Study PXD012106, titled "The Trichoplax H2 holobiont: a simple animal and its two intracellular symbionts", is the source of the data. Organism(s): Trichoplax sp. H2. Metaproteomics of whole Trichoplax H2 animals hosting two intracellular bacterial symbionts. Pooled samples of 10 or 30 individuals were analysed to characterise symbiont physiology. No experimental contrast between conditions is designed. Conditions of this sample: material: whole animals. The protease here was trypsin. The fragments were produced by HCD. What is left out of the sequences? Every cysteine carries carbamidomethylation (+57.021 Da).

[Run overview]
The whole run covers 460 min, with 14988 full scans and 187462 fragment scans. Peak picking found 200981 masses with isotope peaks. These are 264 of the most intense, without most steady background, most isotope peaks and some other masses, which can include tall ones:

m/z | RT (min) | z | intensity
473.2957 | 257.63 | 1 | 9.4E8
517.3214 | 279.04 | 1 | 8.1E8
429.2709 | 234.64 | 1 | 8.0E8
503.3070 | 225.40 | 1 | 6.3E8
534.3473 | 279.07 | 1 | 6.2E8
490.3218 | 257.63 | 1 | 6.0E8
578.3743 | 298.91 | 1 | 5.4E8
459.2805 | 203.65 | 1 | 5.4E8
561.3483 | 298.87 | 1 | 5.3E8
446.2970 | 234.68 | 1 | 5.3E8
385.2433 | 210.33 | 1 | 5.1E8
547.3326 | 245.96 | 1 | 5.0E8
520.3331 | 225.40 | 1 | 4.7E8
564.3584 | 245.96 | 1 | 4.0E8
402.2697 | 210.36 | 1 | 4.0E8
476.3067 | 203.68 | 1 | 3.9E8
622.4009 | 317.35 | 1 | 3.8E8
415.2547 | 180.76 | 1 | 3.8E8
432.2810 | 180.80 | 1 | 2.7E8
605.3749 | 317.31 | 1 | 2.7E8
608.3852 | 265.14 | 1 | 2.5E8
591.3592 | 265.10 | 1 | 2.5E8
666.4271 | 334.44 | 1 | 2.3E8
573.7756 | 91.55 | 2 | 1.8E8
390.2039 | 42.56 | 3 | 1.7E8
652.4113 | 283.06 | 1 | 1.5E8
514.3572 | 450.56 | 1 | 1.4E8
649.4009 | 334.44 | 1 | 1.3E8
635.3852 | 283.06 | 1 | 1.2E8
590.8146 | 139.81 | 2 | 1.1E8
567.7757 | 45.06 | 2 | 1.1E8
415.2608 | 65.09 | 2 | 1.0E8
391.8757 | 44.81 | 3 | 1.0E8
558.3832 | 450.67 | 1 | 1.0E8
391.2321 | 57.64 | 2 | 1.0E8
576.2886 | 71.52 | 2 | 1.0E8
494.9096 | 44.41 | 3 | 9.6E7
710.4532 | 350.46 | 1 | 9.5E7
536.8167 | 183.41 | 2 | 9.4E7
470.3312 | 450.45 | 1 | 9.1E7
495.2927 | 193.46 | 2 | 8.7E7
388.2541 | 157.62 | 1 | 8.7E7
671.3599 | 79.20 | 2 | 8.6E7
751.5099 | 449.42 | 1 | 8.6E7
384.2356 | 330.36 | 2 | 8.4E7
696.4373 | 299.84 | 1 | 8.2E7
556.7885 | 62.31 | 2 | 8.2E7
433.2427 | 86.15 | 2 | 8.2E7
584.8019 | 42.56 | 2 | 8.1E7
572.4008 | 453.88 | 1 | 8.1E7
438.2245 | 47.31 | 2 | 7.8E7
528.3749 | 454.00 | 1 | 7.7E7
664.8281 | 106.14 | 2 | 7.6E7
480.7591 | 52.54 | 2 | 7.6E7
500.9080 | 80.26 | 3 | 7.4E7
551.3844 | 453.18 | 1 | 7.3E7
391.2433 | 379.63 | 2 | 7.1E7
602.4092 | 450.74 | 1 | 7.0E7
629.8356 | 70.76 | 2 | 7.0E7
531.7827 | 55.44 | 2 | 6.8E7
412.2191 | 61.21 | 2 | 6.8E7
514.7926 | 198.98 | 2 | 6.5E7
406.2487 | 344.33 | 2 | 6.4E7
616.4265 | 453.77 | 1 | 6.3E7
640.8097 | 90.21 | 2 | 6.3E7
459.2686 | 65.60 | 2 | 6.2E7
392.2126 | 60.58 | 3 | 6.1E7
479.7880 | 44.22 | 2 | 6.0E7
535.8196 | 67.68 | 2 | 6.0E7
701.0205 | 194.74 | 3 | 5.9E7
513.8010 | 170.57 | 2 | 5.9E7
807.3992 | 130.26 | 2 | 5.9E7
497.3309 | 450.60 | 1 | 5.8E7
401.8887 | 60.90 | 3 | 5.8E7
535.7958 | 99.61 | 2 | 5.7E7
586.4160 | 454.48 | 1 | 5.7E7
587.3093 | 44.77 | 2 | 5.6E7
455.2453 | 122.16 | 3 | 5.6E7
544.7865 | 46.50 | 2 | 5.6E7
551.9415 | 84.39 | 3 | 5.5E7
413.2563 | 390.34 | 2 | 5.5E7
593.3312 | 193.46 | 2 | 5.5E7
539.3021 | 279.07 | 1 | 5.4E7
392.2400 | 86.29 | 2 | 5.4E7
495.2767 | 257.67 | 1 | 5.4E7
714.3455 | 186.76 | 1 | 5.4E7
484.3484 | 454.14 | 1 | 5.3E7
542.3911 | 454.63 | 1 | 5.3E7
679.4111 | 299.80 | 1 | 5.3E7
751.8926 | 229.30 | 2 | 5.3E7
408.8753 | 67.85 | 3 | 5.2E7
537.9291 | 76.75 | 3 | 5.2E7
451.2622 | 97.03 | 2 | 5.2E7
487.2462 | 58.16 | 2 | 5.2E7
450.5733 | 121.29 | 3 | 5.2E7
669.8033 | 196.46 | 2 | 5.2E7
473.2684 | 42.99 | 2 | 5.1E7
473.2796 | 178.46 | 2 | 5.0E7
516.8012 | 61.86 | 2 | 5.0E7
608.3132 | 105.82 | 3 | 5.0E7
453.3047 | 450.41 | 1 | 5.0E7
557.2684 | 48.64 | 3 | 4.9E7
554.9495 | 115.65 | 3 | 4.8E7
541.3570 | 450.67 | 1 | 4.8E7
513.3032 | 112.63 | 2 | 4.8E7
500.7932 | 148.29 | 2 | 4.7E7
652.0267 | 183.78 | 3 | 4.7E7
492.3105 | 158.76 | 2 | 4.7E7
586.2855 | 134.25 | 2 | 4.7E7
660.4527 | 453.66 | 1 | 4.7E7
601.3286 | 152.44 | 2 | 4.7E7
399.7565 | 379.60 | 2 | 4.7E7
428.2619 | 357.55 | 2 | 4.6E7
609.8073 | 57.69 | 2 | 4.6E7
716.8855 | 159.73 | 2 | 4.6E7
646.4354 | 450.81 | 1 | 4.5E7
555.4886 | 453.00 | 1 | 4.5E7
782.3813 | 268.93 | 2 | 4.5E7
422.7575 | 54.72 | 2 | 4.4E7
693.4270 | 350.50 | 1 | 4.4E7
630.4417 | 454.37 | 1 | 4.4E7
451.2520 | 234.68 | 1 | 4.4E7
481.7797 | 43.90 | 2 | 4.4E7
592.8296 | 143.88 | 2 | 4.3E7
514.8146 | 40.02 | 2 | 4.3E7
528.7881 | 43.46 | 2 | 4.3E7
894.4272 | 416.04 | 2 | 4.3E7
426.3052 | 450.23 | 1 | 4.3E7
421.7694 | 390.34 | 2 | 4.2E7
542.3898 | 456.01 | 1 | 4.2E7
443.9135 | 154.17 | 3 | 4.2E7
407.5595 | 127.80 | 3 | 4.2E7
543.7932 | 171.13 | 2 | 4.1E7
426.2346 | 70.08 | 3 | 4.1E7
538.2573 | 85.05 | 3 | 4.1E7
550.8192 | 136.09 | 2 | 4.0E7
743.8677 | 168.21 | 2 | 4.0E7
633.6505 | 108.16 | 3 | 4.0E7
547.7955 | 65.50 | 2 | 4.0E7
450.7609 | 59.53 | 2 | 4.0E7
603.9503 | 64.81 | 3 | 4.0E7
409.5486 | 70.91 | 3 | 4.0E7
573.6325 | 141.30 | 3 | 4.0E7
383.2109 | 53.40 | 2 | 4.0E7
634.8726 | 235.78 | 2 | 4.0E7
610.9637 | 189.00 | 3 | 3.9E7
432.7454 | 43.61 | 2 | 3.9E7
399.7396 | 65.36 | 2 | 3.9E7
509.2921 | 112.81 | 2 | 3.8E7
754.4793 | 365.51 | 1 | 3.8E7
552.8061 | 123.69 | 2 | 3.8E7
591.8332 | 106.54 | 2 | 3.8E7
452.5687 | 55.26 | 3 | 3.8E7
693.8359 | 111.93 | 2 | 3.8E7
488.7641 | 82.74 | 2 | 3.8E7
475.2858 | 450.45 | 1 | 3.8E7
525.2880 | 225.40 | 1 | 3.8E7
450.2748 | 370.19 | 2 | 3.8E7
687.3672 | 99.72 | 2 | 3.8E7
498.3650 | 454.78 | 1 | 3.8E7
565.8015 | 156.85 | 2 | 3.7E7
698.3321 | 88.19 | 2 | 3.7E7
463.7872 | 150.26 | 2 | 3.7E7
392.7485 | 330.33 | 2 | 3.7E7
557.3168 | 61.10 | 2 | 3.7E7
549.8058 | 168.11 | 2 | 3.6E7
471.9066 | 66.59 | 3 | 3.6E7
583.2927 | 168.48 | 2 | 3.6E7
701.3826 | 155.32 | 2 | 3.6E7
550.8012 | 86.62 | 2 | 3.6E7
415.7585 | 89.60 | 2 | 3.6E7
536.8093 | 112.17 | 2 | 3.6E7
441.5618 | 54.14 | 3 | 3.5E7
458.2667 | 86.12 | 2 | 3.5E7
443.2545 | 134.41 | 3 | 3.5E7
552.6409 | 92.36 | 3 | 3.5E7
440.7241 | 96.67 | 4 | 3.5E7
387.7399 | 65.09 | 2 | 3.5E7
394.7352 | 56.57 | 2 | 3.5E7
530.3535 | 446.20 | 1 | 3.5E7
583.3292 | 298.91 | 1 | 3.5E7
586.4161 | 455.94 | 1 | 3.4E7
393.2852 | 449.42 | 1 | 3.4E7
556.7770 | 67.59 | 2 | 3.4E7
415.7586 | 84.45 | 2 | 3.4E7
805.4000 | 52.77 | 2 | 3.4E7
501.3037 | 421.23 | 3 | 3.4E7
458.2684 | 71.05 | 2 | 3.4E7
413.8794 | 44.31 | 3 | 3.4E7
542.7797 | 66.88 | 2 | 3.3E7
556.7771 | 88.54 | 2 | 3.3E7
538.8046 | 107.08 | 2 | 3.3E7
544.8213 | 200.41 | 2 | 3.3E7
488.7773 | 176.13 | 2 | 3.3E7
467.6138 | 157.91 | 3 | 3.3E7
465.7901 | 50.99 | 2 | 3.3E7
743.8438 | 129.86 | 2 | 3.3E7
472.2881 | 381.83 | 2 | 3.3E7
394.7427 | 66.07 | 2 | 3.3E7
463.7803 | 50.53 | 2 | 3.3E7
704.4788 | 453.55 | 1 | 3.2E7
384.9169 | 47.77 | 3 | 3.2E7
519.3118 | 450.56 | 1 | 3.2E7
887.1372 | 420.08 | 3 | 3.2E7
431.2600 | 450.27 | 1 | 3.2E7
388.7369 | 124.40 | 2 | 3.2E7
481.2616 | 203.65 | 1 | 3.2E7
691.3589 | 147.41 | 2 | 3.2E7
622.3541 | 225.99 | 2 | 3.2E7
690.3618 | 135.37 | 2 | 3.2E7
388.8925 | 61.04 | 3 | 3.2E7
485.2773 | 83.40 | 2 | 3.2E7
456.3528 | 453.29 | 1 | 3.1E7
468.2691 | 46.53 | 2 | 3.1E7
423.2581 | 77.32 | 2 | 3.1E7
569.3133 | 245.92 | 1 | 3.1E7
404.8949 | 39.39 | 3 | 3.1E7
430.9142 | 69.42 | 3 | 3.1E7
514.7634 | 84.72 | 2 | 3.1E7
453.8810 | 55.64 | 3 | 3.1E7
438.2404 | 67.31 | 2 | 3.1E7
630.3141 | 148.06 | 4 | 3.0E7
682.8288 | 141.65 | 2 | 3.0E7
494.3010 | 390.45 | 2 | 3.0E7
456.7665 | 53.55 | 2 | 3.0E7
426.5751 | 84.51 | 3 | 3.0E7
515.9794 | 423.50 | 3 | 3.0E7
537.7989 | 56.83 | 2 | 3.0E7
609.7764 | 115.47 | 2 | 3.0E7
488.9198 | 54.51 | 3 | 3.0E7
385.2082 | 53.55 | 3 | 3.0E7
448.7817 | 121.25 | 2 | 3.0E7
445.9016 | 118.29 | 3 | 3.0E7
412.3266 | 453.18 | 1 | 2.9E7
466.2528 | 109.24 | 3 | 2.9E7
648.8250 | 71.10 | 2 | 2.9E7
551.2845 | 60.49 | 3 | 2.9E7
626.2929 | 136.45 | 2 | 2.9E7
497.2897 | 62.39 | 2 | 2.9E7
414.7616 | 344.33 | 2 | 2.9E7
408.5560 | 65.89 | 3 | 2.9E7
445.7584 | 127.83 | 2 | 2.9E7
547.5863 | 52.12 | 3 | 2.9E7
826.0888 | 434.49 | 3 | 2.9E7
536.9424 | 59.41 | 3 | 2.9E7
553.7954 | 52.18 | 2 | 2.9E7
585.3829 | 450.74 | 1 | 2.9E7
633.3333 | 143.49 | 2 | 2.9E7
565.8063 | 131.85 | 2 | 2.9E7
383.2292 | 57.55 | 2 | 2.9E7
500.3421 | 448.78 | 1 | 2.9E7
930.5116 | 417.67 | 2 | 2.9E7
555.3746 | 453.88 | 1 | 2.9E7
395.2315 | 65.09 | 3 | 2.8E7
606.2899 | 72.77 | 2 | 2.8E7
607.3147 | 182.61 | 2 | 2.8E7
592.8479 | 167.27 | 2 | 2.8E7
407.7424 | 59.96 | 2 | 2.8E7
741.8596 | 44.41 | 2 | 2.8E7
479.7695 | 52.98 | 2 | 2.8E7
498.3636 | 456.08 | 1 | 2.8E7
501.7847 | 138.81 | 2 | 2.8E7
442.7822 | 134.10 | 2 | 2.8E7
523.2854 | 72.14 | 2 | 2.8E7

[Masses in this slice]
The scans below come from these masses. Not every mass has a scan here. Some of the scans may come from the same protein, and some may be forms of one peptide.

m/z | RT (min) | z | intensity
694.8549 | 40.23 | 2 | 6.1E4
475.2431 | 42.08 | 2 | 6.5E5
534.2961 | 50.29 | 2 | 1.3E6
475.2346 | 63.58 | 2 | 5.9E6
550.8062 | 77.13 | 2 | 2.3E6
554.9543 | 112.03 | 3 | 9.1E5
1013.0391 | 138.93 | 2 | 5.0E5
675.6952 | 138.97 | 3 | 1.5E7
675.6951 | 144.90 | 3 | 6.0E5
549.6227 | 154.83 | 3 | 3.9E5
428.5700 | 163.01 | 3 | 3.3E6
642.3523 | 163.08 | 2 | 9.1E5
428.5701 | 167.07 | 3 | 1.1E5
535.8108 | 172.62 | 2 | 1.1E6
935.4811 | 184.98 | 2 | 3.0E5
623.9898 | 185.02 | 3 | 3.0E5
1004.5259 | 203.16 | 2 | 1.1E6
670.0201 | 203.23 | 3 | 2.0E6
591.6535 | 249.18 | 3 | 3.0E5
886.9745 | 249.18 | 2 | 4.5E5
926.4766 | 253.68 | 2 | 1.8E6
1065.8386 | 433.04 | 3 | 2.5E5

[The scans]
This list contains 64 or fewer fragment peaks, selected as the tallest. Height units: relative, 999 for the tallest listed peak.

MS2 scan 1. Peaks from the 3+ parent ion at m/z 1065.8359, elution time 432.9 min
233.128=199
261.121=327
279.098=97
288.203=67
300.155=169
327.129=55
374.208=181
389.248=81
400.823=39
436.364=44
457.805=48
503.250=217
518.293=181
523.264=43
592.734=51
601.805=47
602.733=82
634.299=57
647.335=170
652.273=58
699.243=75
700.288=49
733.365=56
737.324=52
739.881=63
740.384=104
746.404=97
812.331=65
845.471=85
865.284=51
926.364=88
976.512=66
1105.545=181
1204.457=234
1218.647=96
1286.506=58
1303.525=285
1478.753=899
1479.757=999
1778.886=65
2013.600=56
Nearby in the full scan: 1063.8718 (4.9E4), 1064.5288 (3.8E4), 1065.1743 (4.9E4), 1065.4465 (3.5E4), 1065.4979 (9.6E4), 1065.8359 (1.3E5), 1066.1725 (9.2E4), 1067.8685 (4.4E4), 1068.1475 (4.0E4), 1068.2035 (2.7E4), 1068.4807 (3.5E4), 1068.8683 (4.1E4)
Assignment: CPDPNDLNYDVIGELPYLEMVVEETLR selected as M+2
Posterior probability: 90%
Source protein: Cytochrome P450 (TRIADDRAFT_56209, B3RXH3, Trichoplax adhaerens)
Peak labels:
m/z 1479.76: y12 M+1
m/z 1478.75: y12
m/z 261.12: internal PY
m/z 1303.53: b11
m/z 1204.46: b10
m/z 503.25: internal ELPY
m/z 233.13: internal PY-CO
m/z 1105.55: y9
m/z 518.29: y4
m/z 374.21: internal LPY
m/z 647.34: y5
m/z 300.16: internal IGE
m/z 740.38: y12 2+ M+1
m/z 746.40: y6
m/z 279.10: internal YD
m/z 1218.65: y10
m/z 926.36: b8
m/z 845.47: y7
m/z 389.25: y3
m/z 699.24: b6
m/z 288.20: y2
m/z 976.51: y8
m/z 812.33: b7
m/z 739.88: y12 2+
m/z 1286.51: b11-NH3
m/z 327.13: internal DPN

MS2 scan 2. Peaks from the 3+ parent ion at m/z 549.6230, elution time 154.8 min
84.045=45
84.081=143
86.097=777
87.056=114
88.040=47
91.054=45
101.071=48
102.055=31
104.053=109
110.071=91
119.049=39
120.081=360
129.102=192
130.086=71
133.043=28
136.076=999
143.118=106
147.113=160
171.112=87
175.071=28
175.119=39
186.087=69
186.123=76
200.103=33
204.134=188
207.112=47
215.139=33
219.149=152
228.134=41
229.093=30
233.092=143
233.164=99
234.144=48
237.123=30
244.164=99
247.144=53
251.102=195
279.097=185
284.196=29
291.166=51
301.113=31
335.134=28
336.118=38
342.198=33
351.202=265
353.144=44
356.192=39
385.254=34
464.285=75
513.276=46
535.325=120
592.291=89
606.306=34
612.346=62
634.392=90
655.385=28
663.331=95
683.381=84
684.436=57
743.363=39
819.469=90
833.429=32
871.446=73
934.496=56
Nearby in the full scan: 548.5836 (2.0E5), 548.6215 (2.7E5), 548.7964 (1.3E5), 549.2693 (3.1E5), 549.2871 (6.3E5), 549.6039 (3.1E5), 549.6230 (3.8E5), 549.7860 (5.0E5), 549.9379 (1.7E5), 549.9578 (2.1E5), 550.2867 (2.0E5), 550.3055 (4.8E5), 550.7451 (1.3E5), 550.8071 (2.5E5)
Assignment: RADIGVAMGIAGSDVSK
Posterior probability: 99%
Source protein: Sodium/potassium-transporting ATPase subunit alpha (TRIADDRAFT_63163, B3RIH3, Trichoplax adhaerens)
Peak labels:
m/z 86.10: L/I immonium
m/z 129.10: y1-H2O
m/z 147.11: y1
m/z 84.08: K-NH3 immonium
m/z 104.05: M immonium
m/z 663.33: y7
m/z 592.29: y6
m/z 683.38: b7
m/z 871.45: b9
m/z 130.09: y1-NH3
m/z 612.35: b6
m/z 234.14: y2
m/z 88.04: D immonium
m/z 513.28: b5
m/z 228.13: internal GVA
m/z 342.20: b7 2+
m/z 833.43: y9
m/z 655.39: a7
Probable co-eluting peptide: YDGQVAIFGK, 2+, precursor 549.29. Ions: y2 204.13, b2 279.10, b3 336.12, y3 351.20, y4 464.29, y5 535.33, y6 634.39, y8 819.47, y9 934.50

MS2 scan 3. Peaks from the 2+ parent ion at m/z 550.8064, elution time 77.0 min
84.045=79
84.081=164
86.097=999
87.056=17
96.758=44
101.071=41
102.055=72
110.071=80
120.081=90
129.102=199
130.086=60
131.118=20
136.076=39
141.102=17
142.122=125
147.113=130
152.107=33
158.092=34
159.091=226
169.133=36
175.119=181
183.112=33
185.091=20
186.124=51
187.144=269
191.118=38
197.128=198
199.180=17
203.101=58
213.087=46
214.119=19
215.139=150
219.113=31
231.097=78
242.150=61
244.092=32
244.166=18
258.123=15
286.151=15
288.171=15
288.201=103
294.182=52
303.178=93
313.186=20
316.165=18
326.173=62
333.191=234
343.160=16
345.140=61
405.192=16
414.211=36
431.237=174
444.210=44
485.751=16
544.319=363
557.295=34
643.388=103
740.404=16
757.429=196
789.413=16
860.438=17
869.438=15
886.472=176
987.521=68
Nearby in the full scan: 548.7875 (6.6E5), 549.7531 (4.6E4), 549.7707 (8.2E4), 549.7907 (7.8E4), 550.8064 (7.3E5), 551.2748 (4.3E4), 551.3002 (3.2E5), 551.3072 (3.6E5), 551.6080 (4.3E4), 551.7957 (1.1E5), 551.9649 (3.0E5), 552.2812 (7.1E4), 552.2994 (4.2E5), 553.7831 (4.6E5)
Assignment: ITENVIQQR
Posterior probability: 99%
Source protein: Cytochrome P450 (TRIADDRAFT_56209, B3RXH3, Trichoplax adhaerens)
Peak labels:
m/z 86.10: L/I immonium
m/z 544.32: y4
m/z 187.14: a2
m/z 197.13: b2-H2O
m/z 757.43: y6
m/z 175.12: y1
m/z 886.47: y7
m/z 431.24: y3
m/z 215.14: b2
m/z 643.39: y5
m/z 303.18: y2
m/z 84.05: E-H2O immonium
m/z 231.10: internal TE
m/z 102.06: E immonium
m/z 987.52: y8
m/z 326.17: b3-H2O
m/z 345.14: internal TEN
m/z 242.15: internal IQ
m/z 203.10: internal TE-CO
m/z 186.12: internal NV-CO
m/z 213.09: internal TE-H2O
m/z 444.21: internal TENV
m/z 101.07: Q immonium
m/z 414.21: y3-NH3
m/z 557.30: b5
m/z 158.09: y1-NH3
m/z 244.09: internal EN
m/z 214.12: internal NV
m/z 87.06: N immonium
m/z 485.75: y8-NH3 2+
m/z 740.40: y6-NH3
m/z 343.16: internal ENV
m/z 286.15: y2-NH3
m/z 869.44: y7-NH3

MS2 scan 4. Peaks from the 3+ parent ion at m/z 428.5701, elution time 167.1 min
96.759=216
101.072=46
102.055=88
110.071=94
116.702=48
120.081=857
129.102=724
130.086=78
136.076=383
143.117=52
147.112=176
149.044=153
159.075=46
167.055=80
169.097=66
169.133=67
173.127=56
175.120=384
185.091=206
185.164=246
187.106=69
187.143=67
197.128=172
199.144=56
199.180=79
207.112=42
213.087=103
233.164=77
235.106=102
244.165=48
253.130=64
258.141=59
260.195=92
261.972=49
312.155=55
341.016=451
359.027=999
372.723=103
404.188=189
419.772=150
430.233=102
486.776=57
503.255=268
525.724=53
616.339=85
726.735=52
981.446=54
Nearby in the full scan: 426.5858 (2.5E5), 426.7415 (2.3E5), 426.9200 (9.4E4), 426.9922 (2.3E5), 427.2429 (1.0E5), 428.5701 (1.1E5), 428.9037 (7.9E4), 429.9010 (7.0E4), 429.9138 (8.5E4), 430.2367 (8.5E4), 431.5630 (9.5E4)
Assignment: DPVLDKLVNDR
Posterior probability: 99%
Source protein: Sodium/potassium-transporting ATPase subunit alpha (TRIADDRAFT_63163, B3RIH3, Trichoplax adhaerens)
Peak labels:
m/z 175.12: y1
m/z 503.26: y4
m/z 185.09: a2
m/z 404.19: y3
m/z 213.09: b2
m/z 372.72: y6 2+
m/z 430.23: y7 2+
m/z 616.34: y5
m/z 486.78: y8 2+
m/z 312.16: b3

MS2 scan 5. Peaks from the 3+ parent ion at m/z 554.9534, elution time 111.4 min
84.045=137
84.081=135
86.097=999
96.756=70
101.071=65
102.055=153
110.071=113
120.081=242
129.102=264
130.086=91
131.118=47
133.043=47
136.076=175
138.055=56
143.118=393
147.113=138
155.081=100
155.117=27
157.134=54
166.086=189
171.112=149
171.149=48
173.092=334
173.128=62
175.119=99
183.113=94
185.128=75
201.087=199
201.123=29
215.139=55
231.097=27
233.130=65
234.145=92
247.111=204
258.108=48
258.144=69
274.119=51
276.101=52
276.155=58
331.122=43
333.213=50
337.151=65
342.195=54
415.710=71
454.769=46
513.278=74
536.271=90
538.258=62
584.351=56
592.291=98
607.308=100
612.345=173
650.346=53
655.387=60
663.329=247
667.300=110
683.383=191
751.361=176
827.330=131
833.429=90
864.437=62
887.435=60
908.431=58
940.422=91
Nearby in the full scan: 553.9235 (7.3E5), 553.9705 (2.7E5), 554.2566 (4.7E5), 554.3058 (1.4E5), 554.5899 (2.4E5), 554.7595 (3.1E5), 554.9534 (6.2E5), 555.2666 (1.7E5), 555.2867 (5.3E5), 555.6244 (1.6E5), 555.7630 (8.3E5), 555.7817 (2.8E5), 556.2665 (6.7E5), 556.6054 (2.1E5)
Relative to scan 2, this peptide measures about 15.99 Da heavier. Recurring here: that scan's b6, b7, b7 2+, y1, y2, y6, y7 and y9. Shifted by that mass: scan 2's b9 to 887.44.
Assignment: RADIGVAM(+15.99)GIAGSDVSK
Posterior probability: 99%
Source protein: Sodium/potassium-transporting ATPase subunit alpha (TRIADDRAFT_63163, B3RIH3, Trichoplax adhaerens)
Peak labels:
m/z 86.10: L/I immonium
m/z 129.10: y1-H2O
m/z 663.33: y7
m/z 683.38: b7
m/z 612.35: b6
m/z 147.11: y1
m/z 84.08: K-NH3 immonium
m/z 592.29: y6
m/z 234.15: y2
m/z 130.09: y1-NH3
m/z 833.43: y9
m/z 513.28: b5
m/z 415.71: b8 2+
m/z 887.44: b9
m/z 655.39: a7
m/z 584.35: a6
m/z 342.20: b7 2+
m/z 276.10: internal AM(+15.99)G
m/z 333.21: y3
m/z 331.12: internal AGSD
Probable co-eluting peptide: AVICESFER, 2+, precursor 555.77. Ions: b2 171.11, y1 175.12, y4 538.26, y5 667.30, y6 827.33, y7 940.42

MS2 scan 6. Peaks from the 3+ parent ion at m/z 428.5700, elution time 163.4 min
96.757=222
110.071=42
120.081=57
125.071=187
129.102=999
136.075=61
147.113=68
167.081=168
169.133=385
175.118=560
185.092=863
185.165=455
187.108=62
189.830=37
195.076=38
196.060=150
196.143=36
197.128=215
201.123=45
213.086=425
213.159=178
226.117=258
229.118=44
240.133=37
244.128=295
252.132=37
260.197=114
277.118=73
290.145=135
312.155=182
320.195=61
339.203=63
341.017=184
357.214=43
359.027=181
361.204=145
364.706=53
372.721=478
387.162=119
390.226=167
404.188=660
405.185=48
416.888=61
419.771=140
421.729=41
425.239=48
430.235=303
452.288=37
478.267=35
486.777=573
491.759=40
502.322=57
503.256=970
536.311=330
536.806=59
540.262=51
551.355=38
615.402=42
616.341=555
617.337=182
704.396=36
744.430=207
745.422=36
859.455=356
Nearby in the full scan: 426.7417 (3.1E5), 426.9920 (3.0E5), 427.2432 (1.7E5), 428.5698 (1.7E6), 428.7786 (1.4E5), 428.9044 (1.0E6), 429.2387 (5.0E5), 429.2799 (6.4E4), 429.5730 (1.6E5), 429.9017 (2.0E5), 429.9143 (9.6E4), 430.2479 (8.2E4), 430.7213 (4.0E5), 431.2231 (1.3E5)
Same precursor as scan 4, but 4 min earlier. The peaks in common include scan 4's b3, y1, y3, y4, y5, y6 2+, y7 2+ and y8 2+.
Assignment: DPVLDKLVNDR
Posterior probability: 99%
Source protein: Sodium/potassium-transporting ATPase subunit alpha (TRIADDRAFT_63163, B3RIH3, Trichoplax adhaerens)
Peak labels:
m/z 503.26: y4
m/z 185.09: a2
m/z 404.19: y3
m/z 486.78: y8 2+
m/z 175.12: y1
m/z 616.34: y5
m/z 372.72: y6 2+
m/z 185.17: internal VL-CO
m/z 213.09: b2
m/z 169.13: internal PV-CO
m/z 859.46: y7
m/z 536.31: y9 2+
m/z 430.24: y7 2+
m/z 244.13: internal DK
m/z 197.13: internal PV
m/z 744.43: y6
m/z 312.16: b3
m/z 213.16: internal VL
m/z 390.23: y10 3+
m/z 290.15: y2
m/z 387.16: y3-NH3
m/z 540.26: b5
m/z 425.24: b4
m/z 201.12: internal LD-CO
m/z 229.12: internal LD
m/z 357.21: internal LDK
m/z 195.08: b2-H2O
m/z 252.13: y4 2+
m/z 478.27: y8-NH3 2+

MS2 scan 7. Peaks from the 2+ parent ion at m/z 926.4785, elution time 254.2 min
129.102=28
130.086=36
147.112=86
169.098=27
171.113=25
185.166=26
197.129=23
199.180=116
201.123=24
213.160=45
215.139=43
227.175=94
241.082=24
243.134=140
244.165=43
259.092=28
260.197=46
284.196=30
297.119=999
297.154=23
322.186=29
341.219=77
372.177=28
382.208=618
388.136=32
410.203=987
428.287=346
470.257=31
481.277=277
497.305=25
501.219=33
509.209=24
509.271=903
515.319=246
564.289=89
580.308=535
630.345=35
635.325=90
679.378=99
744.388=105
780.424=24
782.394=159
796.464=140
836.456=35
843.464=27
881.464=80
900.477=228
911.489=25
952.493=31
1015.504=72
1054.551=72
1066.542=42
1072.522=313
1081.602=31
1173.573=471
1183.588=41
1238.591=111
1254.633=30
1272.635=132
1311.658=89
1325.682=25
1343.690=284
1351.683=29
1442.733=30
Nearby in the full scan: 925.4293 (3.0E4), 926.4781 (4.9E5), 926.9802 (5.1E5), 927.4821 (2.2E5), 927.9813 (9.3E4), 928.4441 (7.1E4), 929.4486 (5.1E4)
Assignment: (-17.03)-QGQIVAVTGDGVNDSPALK
Posterior probability: 99%
Source protein: Sodium/potassium-transporting ATPase subunit alpha (TRIADDRAFT_63163, B3RIH3, Trichoplax adhaerens)
Peak labels:
m/z 297.12: b3
m/z 410.20: b4
m/z 509.27: b5
m/z 382.21: a4
m/z 580.31: b6
m/z 1173.57: y12
m/z 428.29: y4
m/z 1072.52: y11
m/z 1343.69: y14
m/z 481.28: a5
m/z 515.32: y5
m/z 900.48: y9
m/z 1272.64: y13
m/z 744.39: y7
m/z 679.38: b7
m/z 147.11: y1
m/z 341.22: internal QIV
m/z 1015.50: y10
m/z 260.20: y2
m/z 213.16: internal IV
m/z 130.09: y1-NH3
m/z 630.35: y6
m/z 1254.63: y13-H2O
m/z 284.20: internal IVA
m/z 129.10: y1-H2O
m/z 843.46: y8
m/z 169.10: internal PA
m/z 185.17: internal IV-CO
m/z 497.31: y5-H2O
m/z 171.11: internal VA
m/z 201.12: internal VT
m/z 780.42: b8

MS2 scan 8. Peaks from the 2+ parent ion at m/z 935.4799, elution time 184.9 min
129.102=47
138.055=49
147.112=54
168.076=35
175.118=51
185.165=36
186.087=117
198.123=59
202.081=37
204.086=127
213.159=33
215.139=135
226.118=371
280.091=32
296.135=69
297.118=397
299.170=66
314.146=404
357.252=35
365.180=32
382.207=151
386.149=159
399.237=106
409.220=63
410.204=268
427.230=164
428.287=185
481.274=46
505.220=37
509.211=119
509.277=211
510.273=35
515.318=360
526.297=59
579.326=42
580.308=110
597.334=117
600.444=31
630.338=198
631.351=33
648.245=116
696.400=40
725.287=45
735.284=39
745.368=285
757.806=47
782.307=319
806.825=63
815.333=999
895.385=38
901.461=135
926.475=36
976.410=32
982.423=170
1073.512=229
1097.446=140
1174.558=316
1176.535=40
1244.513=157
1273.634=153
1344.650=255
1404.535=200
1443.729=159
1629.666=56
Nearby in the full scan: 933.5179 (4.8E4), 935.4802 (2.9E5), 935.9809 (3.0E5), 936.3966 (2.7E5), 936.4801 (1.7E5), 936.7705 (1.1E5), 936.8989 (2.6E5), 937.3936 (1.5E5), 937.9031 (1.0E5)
Relative to scan 7, this peptide measures about 18.00 Da heavier. Recurring here: scan 7's y1, y4, y5 and y6.
Assignment: QGQIVAVTGDGVN(+0.98)DSPALK
Posterior probability: 99%
Source protein: Sodium/potassium-transporting ATPase subunit alpha (TRIADDRAFT_63163, B3RIH3, Trichoplax adhaerens)
Peak labels:
m/z 314.15: b3
m/z 297.12: b3-NH3
m/z 515.32: y5
m/z 1174.56: y12
m/z 745.37: y7
m/z 410.20: b4-NH3
m/z 1344.65: y14
m/z 1073.51: y11
m/z 509.28: b5-NH3
m/z 630.34: y6
m/z 428.29: y4
m/z 427.23: b4
m/z 1443.73: y15
m/z 1273.63: y13
m/z 901.46: y9
m/z 597.33: b6
m/z 186.09: b2
m/z 580.31: b6-NH3
m/z 399.24: a4
m/z 296.14: b3-H2O
m/z 299.17: internal GQI
m/z 409.22: b4-H2O
m/z 526.30: b5
m/z 147.11: y1
m/z 129.10: y1-H2O
m/z 579.33: b6-H2O
m/z 696.40: b7
m/z 185.17: internal IV-CO
m/z 926.48: p-H2O 2+
m/z 168.08: b2-H2O
m/z 213.16: internal IV

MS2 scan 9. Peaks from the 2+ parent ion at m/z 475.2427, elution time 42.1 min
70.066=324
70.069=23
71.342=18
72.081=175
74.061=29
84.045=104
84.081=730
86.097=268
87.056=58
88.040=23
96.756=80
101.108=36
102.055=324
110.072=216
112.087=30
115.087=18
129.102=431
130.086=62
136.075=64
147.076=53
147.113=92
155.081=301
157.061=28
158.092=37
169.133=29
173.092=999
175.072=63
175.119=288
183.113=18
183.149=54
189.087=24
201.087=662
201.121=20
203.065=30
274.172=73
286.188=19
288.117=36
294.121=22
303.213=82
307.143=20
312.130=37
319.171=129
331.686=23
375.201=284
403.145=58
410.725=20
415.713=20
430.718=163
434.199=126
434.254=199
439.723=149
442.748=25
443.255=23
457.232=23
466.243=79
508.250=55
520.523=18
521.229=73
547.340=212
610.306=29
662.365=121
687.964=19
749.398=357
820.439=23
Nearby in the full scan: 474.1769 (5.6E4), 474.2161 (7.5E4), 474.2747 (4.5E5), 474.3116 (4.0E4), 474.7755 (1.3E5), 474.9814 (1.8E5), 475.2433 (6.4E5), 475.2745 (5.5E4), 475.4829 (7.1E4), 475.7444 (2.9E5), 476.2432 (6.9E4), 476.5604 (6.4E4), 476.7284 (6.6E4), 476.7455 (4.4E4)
Assignment: AESDIMKR
Posterior probability: 99%
Source protein: Sodium/potassium-transporting ATPase subunit alpha (TRIADDRAFT_63163, B3RIH3, Trichoplax adhaerens)
Peak labels:
m/z 173.09: a2
m/z 84.08: K-NH3 immonium
m/z 201.09: b2
m/z 749.40: y6
m/z 102.06: E immonium
m/z 175.12: y1
m/z 375.20: y6 2+
m/z 86.10: L/I immonium
m/z 547.34: y4
m/z 434.25: y3
m/z 430.72: y7-H2O 2+
m/z 439.72: y7 2+
m/z 662.37: y5
m/z 84.05: E-H2O immonium
m/z 303.21: y2
m/z 274.17: y4 2+
m/z 175.07: internal SD-CO
m/z 403.15: b4
m/z 158.09: y1-NH3
m/z 101.11: K immonium
m/z 288.12: b3
m/z 203.07: internal SD
m/z 112.09: R-NH3 immonium
m/z 331.69: y5 2+
m/z 88.04: D immonium
m/z 286.19: y2-NH3

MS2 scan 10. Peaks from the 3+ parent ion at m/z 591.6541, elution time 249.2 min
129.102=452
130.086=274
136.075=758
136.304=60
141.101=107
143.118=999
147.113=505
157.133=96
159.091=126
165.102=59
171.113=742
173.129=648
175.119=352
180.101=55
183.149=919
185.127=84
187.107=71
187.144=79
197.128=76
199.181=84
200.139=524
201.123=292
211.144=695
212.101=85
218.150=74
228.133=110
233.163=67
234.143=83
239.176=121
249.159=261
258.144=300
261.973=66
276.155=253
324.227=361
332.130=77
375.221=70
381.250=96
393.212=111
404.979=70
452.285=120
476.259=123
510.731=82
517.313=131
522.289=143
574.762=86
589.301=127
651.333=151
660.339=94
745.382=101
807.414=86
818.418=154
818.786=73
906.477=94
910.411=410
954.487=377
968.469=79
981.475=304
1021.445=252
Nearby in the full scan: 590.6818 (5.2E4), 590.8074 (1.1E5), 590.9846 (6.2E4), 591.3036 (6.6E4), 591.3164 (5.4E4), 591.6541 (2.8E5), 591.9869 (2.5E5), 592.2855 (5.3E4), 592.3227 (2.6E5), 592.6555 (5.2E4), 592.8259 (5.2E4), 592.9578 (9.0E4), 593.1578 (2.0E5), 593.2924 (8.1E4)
Assignment: AVIPIIQQGSDEFVEK
Posterior probability: 99%
Source protein: Cytochrome P450 (TRIADDRAFT_56209, B3RXH3, Trichoplax adhaerens)
Peak labels:
m/z 143.12: a2
m/z 171.11: b2
m/z 147.11: y1
m/z 129.10: y1-H2O
m/z 910.41: y8
m/z 324.23: internal IPI
m/z 258.14: y2-H2O
m/z 130.09: y1-NH3
m/z 276.16: y2
m/z 1021.45: y9-NH3
m/z 651.33: y5
m/z 522.29: y4
m/z 452.29: internal PIIQ
m/z 745.38: y13 2+
m/z 381.25: b4
m/z 574.76: y10-H2O 2+
m/z 510.73: y9-H2O 2+
m/z 375.22: y3

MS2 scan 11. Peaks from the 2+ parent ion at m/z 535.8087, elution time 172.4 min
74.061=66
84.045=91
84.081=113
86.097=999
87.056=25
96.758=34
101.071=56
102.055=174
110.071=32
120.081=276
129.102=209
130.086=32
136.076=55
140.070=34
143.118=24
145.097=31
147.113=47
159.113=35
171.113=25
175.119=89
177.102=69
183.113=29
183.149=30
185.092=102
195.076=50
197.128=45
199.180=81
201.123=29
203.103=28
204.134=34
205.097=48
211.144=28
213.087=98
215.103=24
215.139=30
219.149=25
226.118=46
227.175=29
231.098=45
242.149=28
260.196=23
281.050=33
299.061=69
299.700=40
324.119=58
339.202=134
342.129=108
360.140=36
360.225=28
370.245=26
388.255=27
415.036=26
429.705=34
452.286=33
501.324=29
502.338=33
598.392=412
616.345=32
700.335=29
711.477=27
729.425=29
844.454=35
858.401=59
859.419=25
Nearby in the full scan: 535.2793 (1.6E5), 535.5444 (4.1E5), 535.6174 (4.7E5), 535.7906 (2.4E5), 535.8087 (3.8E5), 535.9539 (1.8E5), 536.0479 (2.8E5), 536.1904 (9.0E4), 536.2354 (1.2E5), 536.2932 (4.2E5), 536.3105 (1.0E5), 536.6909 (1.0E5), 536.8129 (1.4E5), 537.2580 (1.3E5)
Assignment: ETEIPLQLK
Posterior probability: 99%
Source protein: Cytochrome P450 (TRIADDRAFT_56209, B3RXH3, Trichoplax adhaerens)
Peak labels:
m/z 86.10: L/I immonium
m/z 598.39: y5
m/z 129.10: y1-H2O
m/z 102.06: a1
m/z 339.20: internal PLQ
m/z 84.08: K-NH3 immonium
m/z 342.13: b3-H2O
m/z 213.09: b2-H2O
m/z 84.05: E-H2O immonium
m/z 74.06: T immonium
m/z 101.07: Q immonium
m/z 147.11: y1
m/z 231.10: b2
m/z 299.70: y5 2+
m/z 360.14: b3
m/z 452.29: internal IPLQ
m/z 130.09: y1-NH3
m/z 183.15: internal IP-CO
m/z 242.15: internal LQ
m/z 203.10: a2
m/z 211.14: internal IP
m/z 711.48: y6
m/z 388.26: y3
m/z 370.25: y3-H2O
m/z 260.20: y2

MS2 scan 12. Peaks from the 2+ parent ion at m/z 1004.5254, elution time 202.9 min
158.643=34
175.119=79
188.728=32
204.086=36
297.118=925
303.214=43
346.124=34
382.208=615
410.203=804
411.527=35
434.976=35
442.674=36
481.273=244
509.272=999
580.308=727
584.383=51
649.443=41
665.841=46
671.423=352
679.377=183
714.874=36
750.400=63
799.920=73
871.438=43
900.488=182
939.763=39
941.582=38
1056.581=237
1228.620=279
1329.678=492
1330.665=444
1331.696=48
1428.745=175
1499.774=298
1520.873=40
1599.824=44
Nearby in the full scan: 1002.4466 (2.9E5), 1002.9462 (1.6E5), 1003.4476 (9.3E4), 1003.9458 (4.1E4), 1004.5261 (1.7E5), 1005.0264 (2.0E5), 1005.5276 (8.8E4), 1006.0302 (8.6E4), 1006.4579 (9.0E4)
Compared with scan 7, this peptide measures about 156.09 Da heavier. The peaks in common include scan 7's b3, b4, b5, b6 and b7. Shifted by that mass: scan 7's y1 to 303.21 (y2 here), y4 to 584.38 (y5 here), y5 to 671.42 (y6 here), y7 to 900.49 (y8 here), y9 to 1056.58 (y10 here).
Assignment: (-17.03)-QGQIVAVTGDGVNDSPALKR
Posterior probability: 99%
Source protein: Sodium/potassium-transporting ATPase subunit alpha (TRIADDRAFT_63163, B3RIH3, Trichoplax adhaerens)
Peak labels:
m/z 509.27: b5
m/z 297.12: b3
m/z 410.20: b4
m/z 580.31: b6
m/z 382.21: a4
m/z 1329.68: y13
m/z 671.42: y6
m/z 1499.77: y15
m/z 1228.62: y12
m/z 481.27: a5
m/z 1056.58: y10
m/z 679.38: b7
m/z 900.49: y8
m/z 1428.75: y14
m/z 175.12: y1
m/z 799.92: y16 2+
m/z 750.40: y15 2+
m/z 584.38: y5
m/z 303.21: y2
m/z 714.87: y14 2+

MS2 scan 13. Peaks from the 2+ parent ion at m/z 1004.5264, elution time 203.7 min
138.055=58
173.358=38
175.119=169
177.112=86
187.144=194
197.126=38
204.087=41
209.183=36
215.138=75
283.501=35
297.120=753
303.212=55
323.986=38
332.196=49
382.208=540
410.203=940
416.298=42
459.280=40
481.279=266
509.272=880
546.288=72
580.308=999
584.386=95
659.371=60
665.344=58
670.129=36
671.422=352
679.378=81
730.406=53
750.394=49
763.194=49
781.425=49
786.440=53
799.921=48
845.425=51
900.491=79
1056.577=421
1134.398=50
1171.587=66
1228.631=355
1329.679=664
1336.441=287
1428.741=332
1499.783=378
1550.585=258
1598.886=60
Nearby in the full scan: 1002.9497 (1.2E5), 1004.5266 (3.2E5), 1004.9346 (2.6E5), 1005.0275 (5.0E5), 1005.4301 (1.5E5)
Same precursor as scan 12. Recurring here: scan 12's y8, y10, y12, y13, y14, y15, y15 2+ and y16 2+.
Assignment: (-17.03)-QGQIVAVTGDGVNDSPALKR
Posterior probability: 99%
Source protein: Sodium/potassium-transporting ATPase subunit alpha (TRIADDRAFT_63163, B3RIH3, Trichoplax adhaerens)
Peak labels:
m/z 580.31: b6
m/z 410.20: b4
m/z 509.27: b5
m/z 297.12: b3
m/z 1329.68: y13
m/z 382.21: a4
m/z 1056.58: y10
m/z 1499.78: y15
m/z 1228.63: y12
m/z 671.42: y6
m/z 1428.74: y14
m/z 481.28: a5
m/z 175.12: y1
m/z 584.39: y5
m/z 679.38: b7
m/z 900.49: y8
m/z 665.34: y13 2+
m/z 303.21: y2
m/z 786.44: y7
m/z 750.39: y15 2+
m/z 799.92: y16 2+
m/z 416.30: y3

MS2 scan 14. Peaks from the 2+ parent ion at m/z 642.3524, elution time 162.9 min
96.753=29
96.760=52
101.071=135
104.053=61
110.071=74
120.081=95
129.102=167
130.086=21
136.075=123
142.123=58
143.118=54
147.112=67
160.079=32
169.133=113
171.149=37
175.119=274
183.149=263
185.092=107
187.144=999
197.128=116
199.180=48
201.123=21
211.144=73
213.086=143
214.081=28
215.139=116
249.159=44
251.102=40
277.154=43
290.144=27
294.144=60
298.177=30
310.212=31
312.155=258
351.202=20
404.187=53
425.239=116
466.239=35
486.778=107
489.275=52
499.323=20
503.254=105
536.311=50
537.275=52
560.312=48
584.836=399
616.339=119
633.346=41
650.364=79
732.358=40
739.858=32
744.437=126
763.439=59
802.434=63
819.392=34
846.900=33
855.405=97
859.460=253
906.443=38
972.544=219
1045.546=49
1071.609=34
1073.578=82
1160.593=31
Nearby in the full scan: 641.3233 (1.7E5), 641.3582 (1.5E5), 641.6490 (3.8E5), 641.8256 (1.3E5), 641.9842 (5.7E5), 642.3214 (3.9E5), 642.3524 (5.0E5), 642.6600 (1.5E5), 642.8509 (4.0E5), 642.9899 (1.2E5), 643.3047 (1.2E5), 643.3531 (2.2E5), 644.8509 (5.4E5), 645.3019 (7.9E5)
Same neutral mass as scan 4, at another charge, but 4 min earlier. Recurring here: that scan's b2, b3, y1, y3, y4, y5 and y8 2+.
Assignment: DPVLDKLVNDR
Posterior probability: 99%
Source protein: Sodium/potassium-transporting ATPase subunit alpha (TRIADDRAFT_63163, B3RIH3, Trichoplax adhaerens)
Peak labels:
m/z 584.84: y10 2+
m/z 175.12: y1
m/z 312.16: b3
m/z 859.46: y7
m/z 972.54: y8
m/z 213.09: b2
m/z 744.44: y6
m/z 616.34: y5
m/z 425.24: b4
m/z 197.13: internal PV
m/z 169.13: internal PV-CO
m/z 486.78: y8 2+
m/z 185.09: a2
m/z 503.25: y4
m/z 294.14: b3-H2O
m/z 763.44: b7-H2O
m/z 404.19: y3
m/z 536.31: y9 2+
m/z 633.35: p-H2O 2+
m/z 1071.61: y9
m/z 310.21: internal PVL
m/z 290.14: y2

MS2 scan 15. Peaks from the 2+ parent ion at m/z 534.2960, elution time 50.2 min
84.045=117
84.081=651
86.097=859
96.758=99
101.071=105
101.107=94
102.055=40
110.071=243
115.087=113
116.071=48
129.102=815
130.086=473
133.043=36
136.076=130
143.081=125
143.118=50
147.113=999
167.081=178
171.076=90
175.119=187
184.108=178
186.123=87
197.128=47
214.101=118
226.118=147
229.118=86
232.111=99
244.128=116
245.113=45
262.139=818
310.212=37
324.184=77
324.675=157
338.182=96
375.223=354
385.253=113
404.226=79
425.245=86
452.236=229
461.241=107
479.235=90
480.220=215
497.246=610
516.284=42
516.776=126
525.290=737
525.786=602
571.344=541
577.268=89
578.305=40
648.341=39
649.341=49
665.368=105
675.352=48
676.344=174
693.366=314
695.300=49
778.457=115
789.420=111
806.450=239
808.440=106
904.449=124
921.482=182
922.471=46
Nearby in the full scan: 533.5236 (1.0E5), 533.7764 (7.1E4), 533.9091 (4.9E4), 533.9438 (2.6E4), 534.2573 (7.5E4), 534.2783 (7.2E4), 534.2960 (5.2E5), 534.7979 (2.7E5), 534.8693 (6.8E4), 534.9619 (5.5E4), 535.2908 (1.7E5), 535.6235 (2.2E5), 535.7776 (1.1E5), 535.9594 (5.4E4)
Assignment: QPRDPVLDK
Posterior probability: 99%
Source protein: Sodium/potassium-transporting ATPase subunit alpha (TRIADDRAFT_63163, B3RIH3, Trichoplax adhaerens)
Peak labels:
m/z 147.11: y1
m/z 86.10: L/I immonium
m/z 262.14: y2
m/z 129.10: y1-H2O
m/z 525.29: p-H2O 2+
m/z 84.08: K-NH3 immonium
m/z 497.25: b4
m/z 525.79: p-NH3 2+
m/z 571.34: y5
m/z 130.09: y1-NH3
m/z 375.22: y3
m/z 693.37: b6
m/z 806.45: b7
m/z 452.24: b8-H2O 2+
m/z 480.22: b4-NH3
m/z 921.48: b8
m/z 676.34: b6-NH3
m/z 226.12: b2
m/z 904.45: b8-NH3
m/z 84.05: Q-NH3 immonium
m/z 244.13: y2-H2O
m/z 778.46: a7
m/z 789.42: b7-NH3
m/z 461.24: b8 2+
m/z 665.37: a6
m/z 101.07: a1
m/z 338.18: b6-H2O 2+
m/z 101.11: K immonium
m/z 479.24: b4-H2O
m/z 577.27: b5-NH3
m/z 229.12: internal LD
m/z 675.35: b6-H2O
m/z 197.13: internal PV
m/z 245.11: y2-NH3
m/z 310.21: internal PVL

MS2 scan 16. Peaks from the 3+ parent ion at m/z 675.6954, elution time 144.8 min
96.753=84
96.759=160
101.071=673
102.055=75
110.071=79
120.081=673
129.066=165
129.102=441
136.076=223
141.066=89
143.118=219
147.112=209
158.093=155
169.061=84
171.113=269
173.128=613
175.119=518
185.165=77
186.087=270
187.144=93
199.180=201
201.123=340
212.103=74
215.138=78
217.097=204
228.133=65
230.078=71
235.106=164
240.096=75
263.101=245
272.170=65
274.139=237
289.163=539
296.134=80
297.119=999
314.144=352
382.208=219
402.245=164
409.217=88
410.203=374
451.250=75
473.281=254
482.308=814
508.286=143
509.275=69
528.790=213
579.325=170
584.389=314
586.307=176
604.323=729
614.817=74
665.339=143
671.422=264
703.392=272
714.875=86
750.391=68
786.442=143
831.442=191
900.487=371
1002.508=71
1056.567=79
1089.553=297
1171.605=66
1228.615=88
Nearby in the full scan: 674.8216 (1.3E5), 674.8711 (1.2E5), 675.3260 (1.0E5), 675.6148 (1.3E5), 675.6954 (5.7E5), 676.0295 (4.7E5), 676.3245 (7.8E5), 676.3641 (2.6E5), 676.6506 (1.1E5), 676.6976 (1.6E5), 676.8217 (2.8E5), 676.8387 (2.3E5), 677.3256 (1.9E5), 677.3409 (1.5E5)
Against scan 13, this peptide measures about 17.03 Da heavier. The peaks in common include that scan's y5, y6, y7, y8, y10, y12, y13 2+ and y15 2+. Moved by the same mass: that scan's b3 to 314.14.
Assignment: QGQIVAVTGDGVNDSPALKR
Posterior probability: 99%
Source protein: Sodium/potassium-transporting ATPase subunit alpha (TRIADDRAFT_63163, B3RIH3, Trichoplax adhaerens)
Peak labels:
m/z 297.12: b3-NH3
m/z 101.07: a1
m/z 173.13: internal VT-CO
m/z 175.12: y1
m/z 410.20: b4-NH3
m/z 900.49: y8
m/z 314.14: b3
m/z 201.12: internal VT
m/z 584.39: y5
m/z 186.09: b2
m/z 171.11: internal VA
m/z 671.42: y6
m/z 143.12: internal VA-CO
m/z 528.79: y10 2+
m/z 586.31: y11 2+
m/z 579.33: b6-H2O
m/z 158.09: a2
m/z 508.29: b5-H2O
m/z 665.34: y13 2+
m/z 786.44: y7
m/z 1228.62: y12
m/z 409.22: b4-H2O
m/z 714.88: y14 2+
m/z 169.06: b2-NH3
m/z 296.13: b3-H2O
m/z 1056.57: y10
m/z 614.82: y12 2+
m/z 230.08: internal ND
m/z 509.28: b5-NH3
m/z 750.39: y15 2+
m/z 1171.61: y11
Probable co-eluting peptide: FDSGNQVMAIGGR, 2+, precursor 676.32. Ions: b2 263.10, y3 289.16, y4 402.25, y5 473.28, y6 604.32, y7 703.39, y8 831.44, y10 1002.51

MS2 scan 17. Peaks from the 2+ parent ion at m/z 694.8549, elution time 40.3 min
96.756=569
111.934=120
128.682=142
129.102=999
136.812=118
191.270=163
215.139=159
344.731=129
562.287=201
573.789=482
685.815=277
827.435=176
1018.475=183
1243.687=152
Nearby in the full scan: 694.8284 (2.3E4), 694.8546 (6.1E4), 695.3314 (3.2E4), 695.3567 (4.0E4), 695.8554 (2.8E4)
Assignment: not identified

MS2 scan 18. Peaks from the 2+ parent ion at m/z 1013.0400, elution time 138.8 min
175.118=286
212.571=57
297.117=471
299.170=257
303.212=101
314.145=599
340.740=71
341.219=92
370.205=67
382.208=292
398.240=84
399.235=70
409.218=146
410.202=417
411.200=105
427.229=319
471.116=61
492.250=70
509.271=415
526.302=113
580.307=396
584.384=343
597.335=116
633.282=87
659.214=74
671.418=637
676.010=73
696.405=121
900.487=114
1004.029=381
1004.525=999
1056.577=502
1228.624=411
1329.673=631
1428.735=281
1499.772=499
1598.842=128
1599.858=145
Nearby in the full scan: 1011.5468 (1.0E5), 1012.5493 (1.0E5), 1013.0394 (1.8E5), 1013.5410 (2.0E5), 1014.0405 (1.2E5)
The same neutral mass as scan 16, at another charge, but 6 min earlier. The peaks in common include scan 16's b3, y1, y5, y6, y8, y10 and y12.
Assignment: QGQIVAVTGDGVNDSPALKR
Posterior probability: 99%
Source protein: Sodium/potassium-transporting ATPase subunit alpha (TRIADDRAFT_63163, B3RIH3, Trichoplax adhaerens)
Peak labels:
m/z 1004.53: p-NH3 2+
m/z 671.42: y6
m/z 1329.67: y13
m/z 314.15: b3
m/z 1056.58: y10
m/z 1499.77: y15
m/z 297.12: b3-NH3
m/z 410.20: b4-NH3
m/z 509.27: b5-NH3
m/z 1228.62: y12
m/z 580.31: b6-NH3
m/z 1004.03: p-H2O 2+
m/z 584.38: y5
m/z 427.23: b4
m/z 175.12: y1
m/z 1428.74: y14
m/z 299.17: internal GQI
m/z 409.22: b4-H2O
m/z 1599.86: y16 M+1
m/z 1598.84: y16
m/z 696.41: b7
m/z 597.34: b6
m/z 900.49: y8
m/z 526.30: b5
m/z 303.21: y2
m/z 341.22: internal QIV
m/z 398.24: internal GQIV
m/z 399.24: a4

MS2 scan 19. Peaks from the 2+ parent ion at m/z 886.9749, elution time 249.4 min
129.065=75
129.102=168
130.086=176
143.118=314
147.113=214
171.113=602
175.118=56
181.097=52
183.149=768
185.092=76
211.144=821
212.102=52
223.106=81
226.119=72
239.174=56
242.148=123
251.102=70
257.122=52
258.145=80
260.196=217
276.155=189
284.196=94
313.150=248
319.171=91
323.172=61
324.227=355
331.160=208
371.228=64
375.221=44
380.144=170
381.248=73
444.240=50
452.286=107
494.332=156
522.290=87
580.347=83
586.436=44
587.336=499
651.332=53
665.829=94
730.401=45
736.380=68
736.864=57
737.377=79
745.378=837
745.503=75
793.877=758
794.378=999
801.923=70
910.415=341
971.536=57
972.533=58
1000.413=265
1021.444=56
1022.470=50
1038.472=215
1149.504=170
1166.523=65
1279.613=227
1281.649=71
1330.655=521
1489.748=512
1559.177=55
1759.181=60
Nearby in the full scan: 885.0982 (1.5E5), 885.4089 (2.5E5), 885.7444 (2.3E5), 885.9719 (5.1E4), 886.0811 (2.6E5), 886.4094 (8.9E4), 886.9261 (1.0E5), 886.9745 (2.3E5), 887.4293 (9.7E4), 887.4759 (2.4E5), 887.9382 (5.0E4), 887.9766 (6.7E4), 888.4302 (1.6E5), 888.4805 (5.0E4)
The same neutral mass as scan 10, at another charge and at about the same time. Shared peaks include that scan's b4, y1, y2, y3, y4, y5, y8 and y13 2+.
Assignment: AVIPIIQQGSDEFVEK
Posterior probability: 99%
Source protein: Cytochrome P450 (TRIADDRAFT_56209, B3RXH3, Trichoplax adhaerens)
Peak labels:
m/z 745.38: y13 2+
m/z 171.11: b2
m/z 1489.75: y13
m/z 324.23: internal IPI
m/z 910.42: y8
m/z 143.12: a2
m/z 1279.61: y11
m/z 1038.47: y9
m/z 147.11: y1
m/z 276.16: y2
m/z 130.09: y1-NH3
m/z 1149.50: y10-NH3
m/z 129.10: y1-H2O
m/z 494.33: b5
m/z 452.29: internal PIIQ
m/z 284.20: b3
m/z 522.29: y4
m/z 580.35: internal PIIQQ
m/z 258.15: y2-H2O
m/z 381.25: b4
m/z 801.92: y14 2+
m/z 736.38: y13-H2O 2+
m/z 1166.52: y10
m/z 736.86: y13-NH3 2+
m/z 1021.44: y9-NH3
m/z 651.33: y5
m/z 375.22: y3

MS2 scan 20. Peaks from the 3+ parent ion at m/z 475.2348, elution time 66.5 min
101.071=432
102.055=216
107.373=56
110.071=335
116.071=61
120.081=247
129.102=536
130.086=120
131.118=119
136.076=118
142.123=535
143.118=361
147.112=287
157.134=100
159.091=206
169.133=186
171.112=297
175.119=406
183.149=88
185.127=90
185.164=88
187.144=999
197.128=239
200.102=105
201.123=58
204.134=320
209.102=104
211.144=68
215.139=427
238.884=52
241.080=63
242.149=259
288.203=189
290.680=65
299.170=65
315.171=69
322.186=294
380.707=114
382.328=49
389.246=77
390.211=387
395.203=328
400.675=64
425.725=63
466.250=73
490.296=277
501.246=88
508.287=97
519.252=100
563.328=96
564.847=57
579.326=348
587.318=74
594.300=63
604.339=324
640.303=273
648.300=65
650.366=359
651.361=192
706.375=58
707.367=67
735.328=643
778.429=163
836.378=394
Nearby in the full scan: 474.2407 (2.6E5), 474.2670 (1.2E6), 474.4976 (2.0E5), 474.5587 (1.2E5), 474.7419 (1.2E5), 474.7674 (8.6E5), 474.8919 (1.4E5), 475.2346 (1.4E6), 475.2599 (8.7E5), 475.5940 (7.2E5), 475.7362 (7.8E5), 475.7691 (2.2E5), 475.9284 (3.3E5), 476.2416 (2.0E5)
Assignment: unidentified

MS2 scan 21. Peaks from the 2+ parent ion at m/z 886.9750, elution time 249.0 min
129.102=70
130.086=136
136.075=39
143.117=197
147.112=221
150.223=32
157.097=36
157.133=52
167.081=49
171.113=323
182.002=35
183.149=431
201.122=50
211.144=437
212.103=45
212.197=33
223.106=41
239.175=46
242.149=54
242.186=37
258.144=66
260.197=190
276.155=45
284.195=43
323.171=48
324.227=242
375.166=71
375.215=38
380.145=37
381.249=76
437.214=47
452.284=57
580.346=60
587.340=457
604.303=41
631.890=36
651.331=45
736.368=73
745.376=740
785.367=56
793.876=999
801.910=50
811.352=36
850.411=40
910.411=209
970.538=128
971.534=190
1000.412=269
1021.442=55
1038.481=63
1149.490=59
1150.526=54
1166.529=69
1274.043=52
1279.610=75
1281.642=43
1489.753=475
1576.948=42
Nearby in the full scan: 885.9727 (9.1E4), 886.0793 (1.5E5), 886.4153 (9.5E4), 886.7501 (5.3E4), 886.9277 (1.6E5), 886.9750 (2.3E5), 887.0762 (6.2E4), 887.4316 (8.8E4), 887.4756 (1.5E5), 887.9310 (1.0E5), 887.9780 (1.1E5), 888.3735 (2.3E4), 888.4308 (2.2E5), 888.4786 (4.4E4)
The same precursor as scan 19 and at about the same time. Shared peaks include that scan's y5, y8, y9, y10, y11, y13, y13 2+ and y14 2+.
Assignment: AVIPIIQQGSDEFVEK
Posterior probability: 99%
Source protein: Cytochrome P450 (TRIADDRAFT_56209, B3RXH3, Trichoplax adhaerens)
Peak labels:
m/z 745.38: y13 2+
m/z 1489.75: y13
m/z 171.11: b2
m/z 324.23: internal IPI
m/z 147.11: y1
m/z 910.41: y8
m/z 143.12: a2
m/z 130.09: y1-NH3
m/z 381.25: b4
m/z 1279.61: y11
m/z 736.37: y13-H2O 2+
m/z 129.10: y1-H2O
m/z 1166.53: y10
m/z 258.14: y2-H2O
m/z 1038.48: y9
m/z 580.35: internal PIIQQ
m/z 1149.49: y10-NH3
m/z 452.28: internal PIIQ
m/z 1021.44: y9-NH3
m/z 801.91: y14 2+
m/z 276.16: y2
m/z 651.33: y5
m/z 284.20: b3

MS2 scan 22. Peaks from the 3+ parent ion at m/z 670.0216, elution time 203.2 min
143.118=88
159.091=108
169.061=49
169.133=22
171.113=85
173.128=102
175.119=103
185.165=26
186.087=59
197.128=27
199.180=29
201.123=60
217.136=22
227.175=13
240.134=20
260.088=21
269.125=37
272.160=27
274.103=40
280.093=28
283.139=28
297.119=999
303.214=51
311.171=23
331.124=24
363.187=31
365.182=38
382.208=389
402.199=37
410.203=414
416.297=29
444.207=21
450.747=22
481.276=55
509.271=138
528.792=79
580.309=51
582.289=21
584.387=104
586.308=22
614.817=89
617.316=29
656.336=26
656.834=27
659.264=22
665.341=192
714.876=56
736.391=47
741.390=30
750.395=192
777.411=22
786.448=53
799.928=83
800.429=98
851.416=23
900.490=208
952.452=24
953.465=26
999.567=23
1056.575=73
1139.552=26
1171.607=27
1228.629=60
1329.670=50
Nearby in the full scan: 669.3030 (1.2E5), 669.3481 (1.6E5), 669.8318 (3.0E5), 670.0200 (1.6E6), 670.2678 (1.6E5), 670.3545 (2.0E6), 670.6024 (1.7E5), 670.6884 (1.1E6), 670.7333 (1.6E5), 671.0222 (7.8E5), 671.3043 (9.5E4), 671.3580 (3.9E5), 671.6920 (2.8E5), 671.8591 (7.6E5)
Same neutral mass as scan 13, at another charge. Shared peaks include scan 13's y7, y8, y10, y12, y13, y13 2+, y15 2+ and y16 2+.
Assignment: (-17.03)-QGQIVAVTGDGVNDSPALKR
Posterior probability: 99%
Source protein: Sodium/potassium-transporting ATPase subunit alpha (TRIADDRAFT_63163, B3RIH3, Trichoplax adhaerens)
Peak labels:
m/z 297.12: b3
m/z 410.20: b4
m/z 382.21: a4
m/z 900.49: y8
m/z 665.34: y13 2+
m/z 750.40: y15 2+
m/z 509.27: b5
m/z 584.39: y5
m/z 175.12: y1
m/z 173.13: internal VT-CO
m/z 800.43: y16 2+ M+1
m/z 614.82: y12 2+
m/z 143.12: internal VA-CO
m/z 171.11: internal VA
m/z 799.93: y16 2+
m/z 528.79: y10 2+
m/z 1056.58: y10
m/z 1228.63: y12
m/z 201.12: internal VT
m/z 186.09: internal GQ
m/z 714.88: y14 2+
m/z 481.28: a5
m/z 786.45: y7
m/z 303.21: y2
m/z 580.31: b6
m/z 1329.67: y13
m/z 169.06: b2
m/z 274.10: internal TGD
m/z 269.13: a3
m/z 741.39: y15-H2O 2+
m/z 416.30: y3
m/z 280.09: b3-NH3
m/z 272.16: internal AVT
m/z 656.83: y13-NH3 2+
m/z 1171.61: y11
m/z 656.34: y13-H2O 2+
m/z 331.12: internal TGDG
m/z 999.57: y9
m/z 586.31: y11 2+
m/z 450.75: y8 2+

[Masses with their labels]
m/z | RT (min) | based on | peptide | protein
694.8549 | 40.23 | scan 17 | no label | -
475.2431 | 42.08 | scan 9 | AESDIMKR | Sodium/potassium-transporting ATPase subunit alpha (B3RIH3)
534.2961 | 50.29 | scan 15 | QPRDPVLDK | Sodium/potassium-transporting ATPase subunit alpha (B3RIH3)
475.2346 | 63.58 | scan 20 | no label | -
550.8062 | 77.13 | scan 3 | ITENVIQQR | Cytochrome P450 (B3RXH3)
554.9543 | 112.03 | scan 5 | RADIGVAM(+15.99)GIAGSDVSK | Sodium/potassium-transporting ATPase subunit alpha (B3RIH3)
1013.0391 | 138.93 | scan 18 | QGQIVAVTGDGVNDSPALKR | Sodium/potassium-transporting ATPase subunit alpha (B3RIH3)
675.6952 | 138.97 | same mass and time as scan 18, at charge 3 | QGQIVAVTGDGVNDSPALKR | Sodium/potassium-transporting ATPase subunit alpha (B3RIH3)
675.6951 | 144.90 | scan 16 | QGQIVAVTGDGVNDSPALKR | Sodium/potassium-transporting ATPase subunit alpha (B3RIH3)
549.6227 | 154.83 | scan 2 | RADIGVAMGIAGSDVSK | Sodium/potassium-transporting ATPase subunit alpha (B3RIH3)
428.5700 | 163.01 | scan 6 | DPVLDKLVNDR | Sodium/potassium-transporting ATPase subunit alpha (B3RIH3)
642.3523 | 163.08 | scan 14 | DPVLDKLVNDR | Sodium/potassium-transporting ATPase subunit alpha (B3RIH3)
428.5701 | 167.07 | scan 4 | DPVLDKLVNDR | Sodium/potassium-transporting ATPase subunit alpha (B3RIH3)
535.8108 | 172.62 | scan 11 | ETEIPLQLK | Cytochrome P450 (B3RXH3)
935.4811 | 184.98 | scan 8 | QGQIVAVTGDGVN(+0.98)DSPALK | Sodium/potassium-transporting ATPase subunit alpha (B3RIH3)
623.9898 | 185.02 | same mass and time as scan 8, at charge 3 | QGQIVAVTGDGVN(+0.98)DSPALK | Sodium/potassium-transporting ATPase subunit alpha (B3RIH3)
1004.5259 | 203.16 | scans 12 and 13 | (-17.03)-QGQIVAVTGDGVNDSPALKR | Sodium/potassium-transporting ATPase subunit alpha (B3RIH3)
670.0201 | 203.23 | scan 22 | (-17.03)-QGQIVAVTGDGVNDSPALKR | Sodium/potassium-transporting ATPase subunit alpha (B3RIH3)
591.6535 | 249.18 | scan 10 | AVIPIIQQGSDEFVEK | Cytochrome P450 (B3RXH3)
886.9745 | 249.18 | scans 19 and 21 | AVIPIIQQGSDEFVEK | Cytochrome P450 (B3RXH3)
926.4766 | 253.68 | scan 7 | (-17.03)-QGQIVAVTGDGVNDSPALK | Sodium/potassium-transporting ATPase subunit alpha (B3RIH3)
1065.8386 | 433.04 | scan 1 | CPDPNDLNYDVIGELPYLEMVVEETLR selected as M+2 | Cytochrome P450 (B3RXH3)

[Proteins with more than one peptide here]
- Scans 1, 3, 10, 11, 19 and 21: 4 peptides of Cytochrome P450 (TRIADDRAFT_56209, B3RXH3, Trichoplax adhaerens). These scans cover residues 157-172, 261-269, 345-371 and 476-484 of its 503 residues.
- Scans 2, 4, 5, 6, 7, 8, 9, 12, 13, 14, 15, 16, 18 and 22: 6 peptides of Sodium/potassium-transporting ATPase subunit alpha (TRIADDRAFT_63163, B3RIH3, Trichoplax adhaerens). These scans cover residues 675-710 and 794-815 of its 991 residues.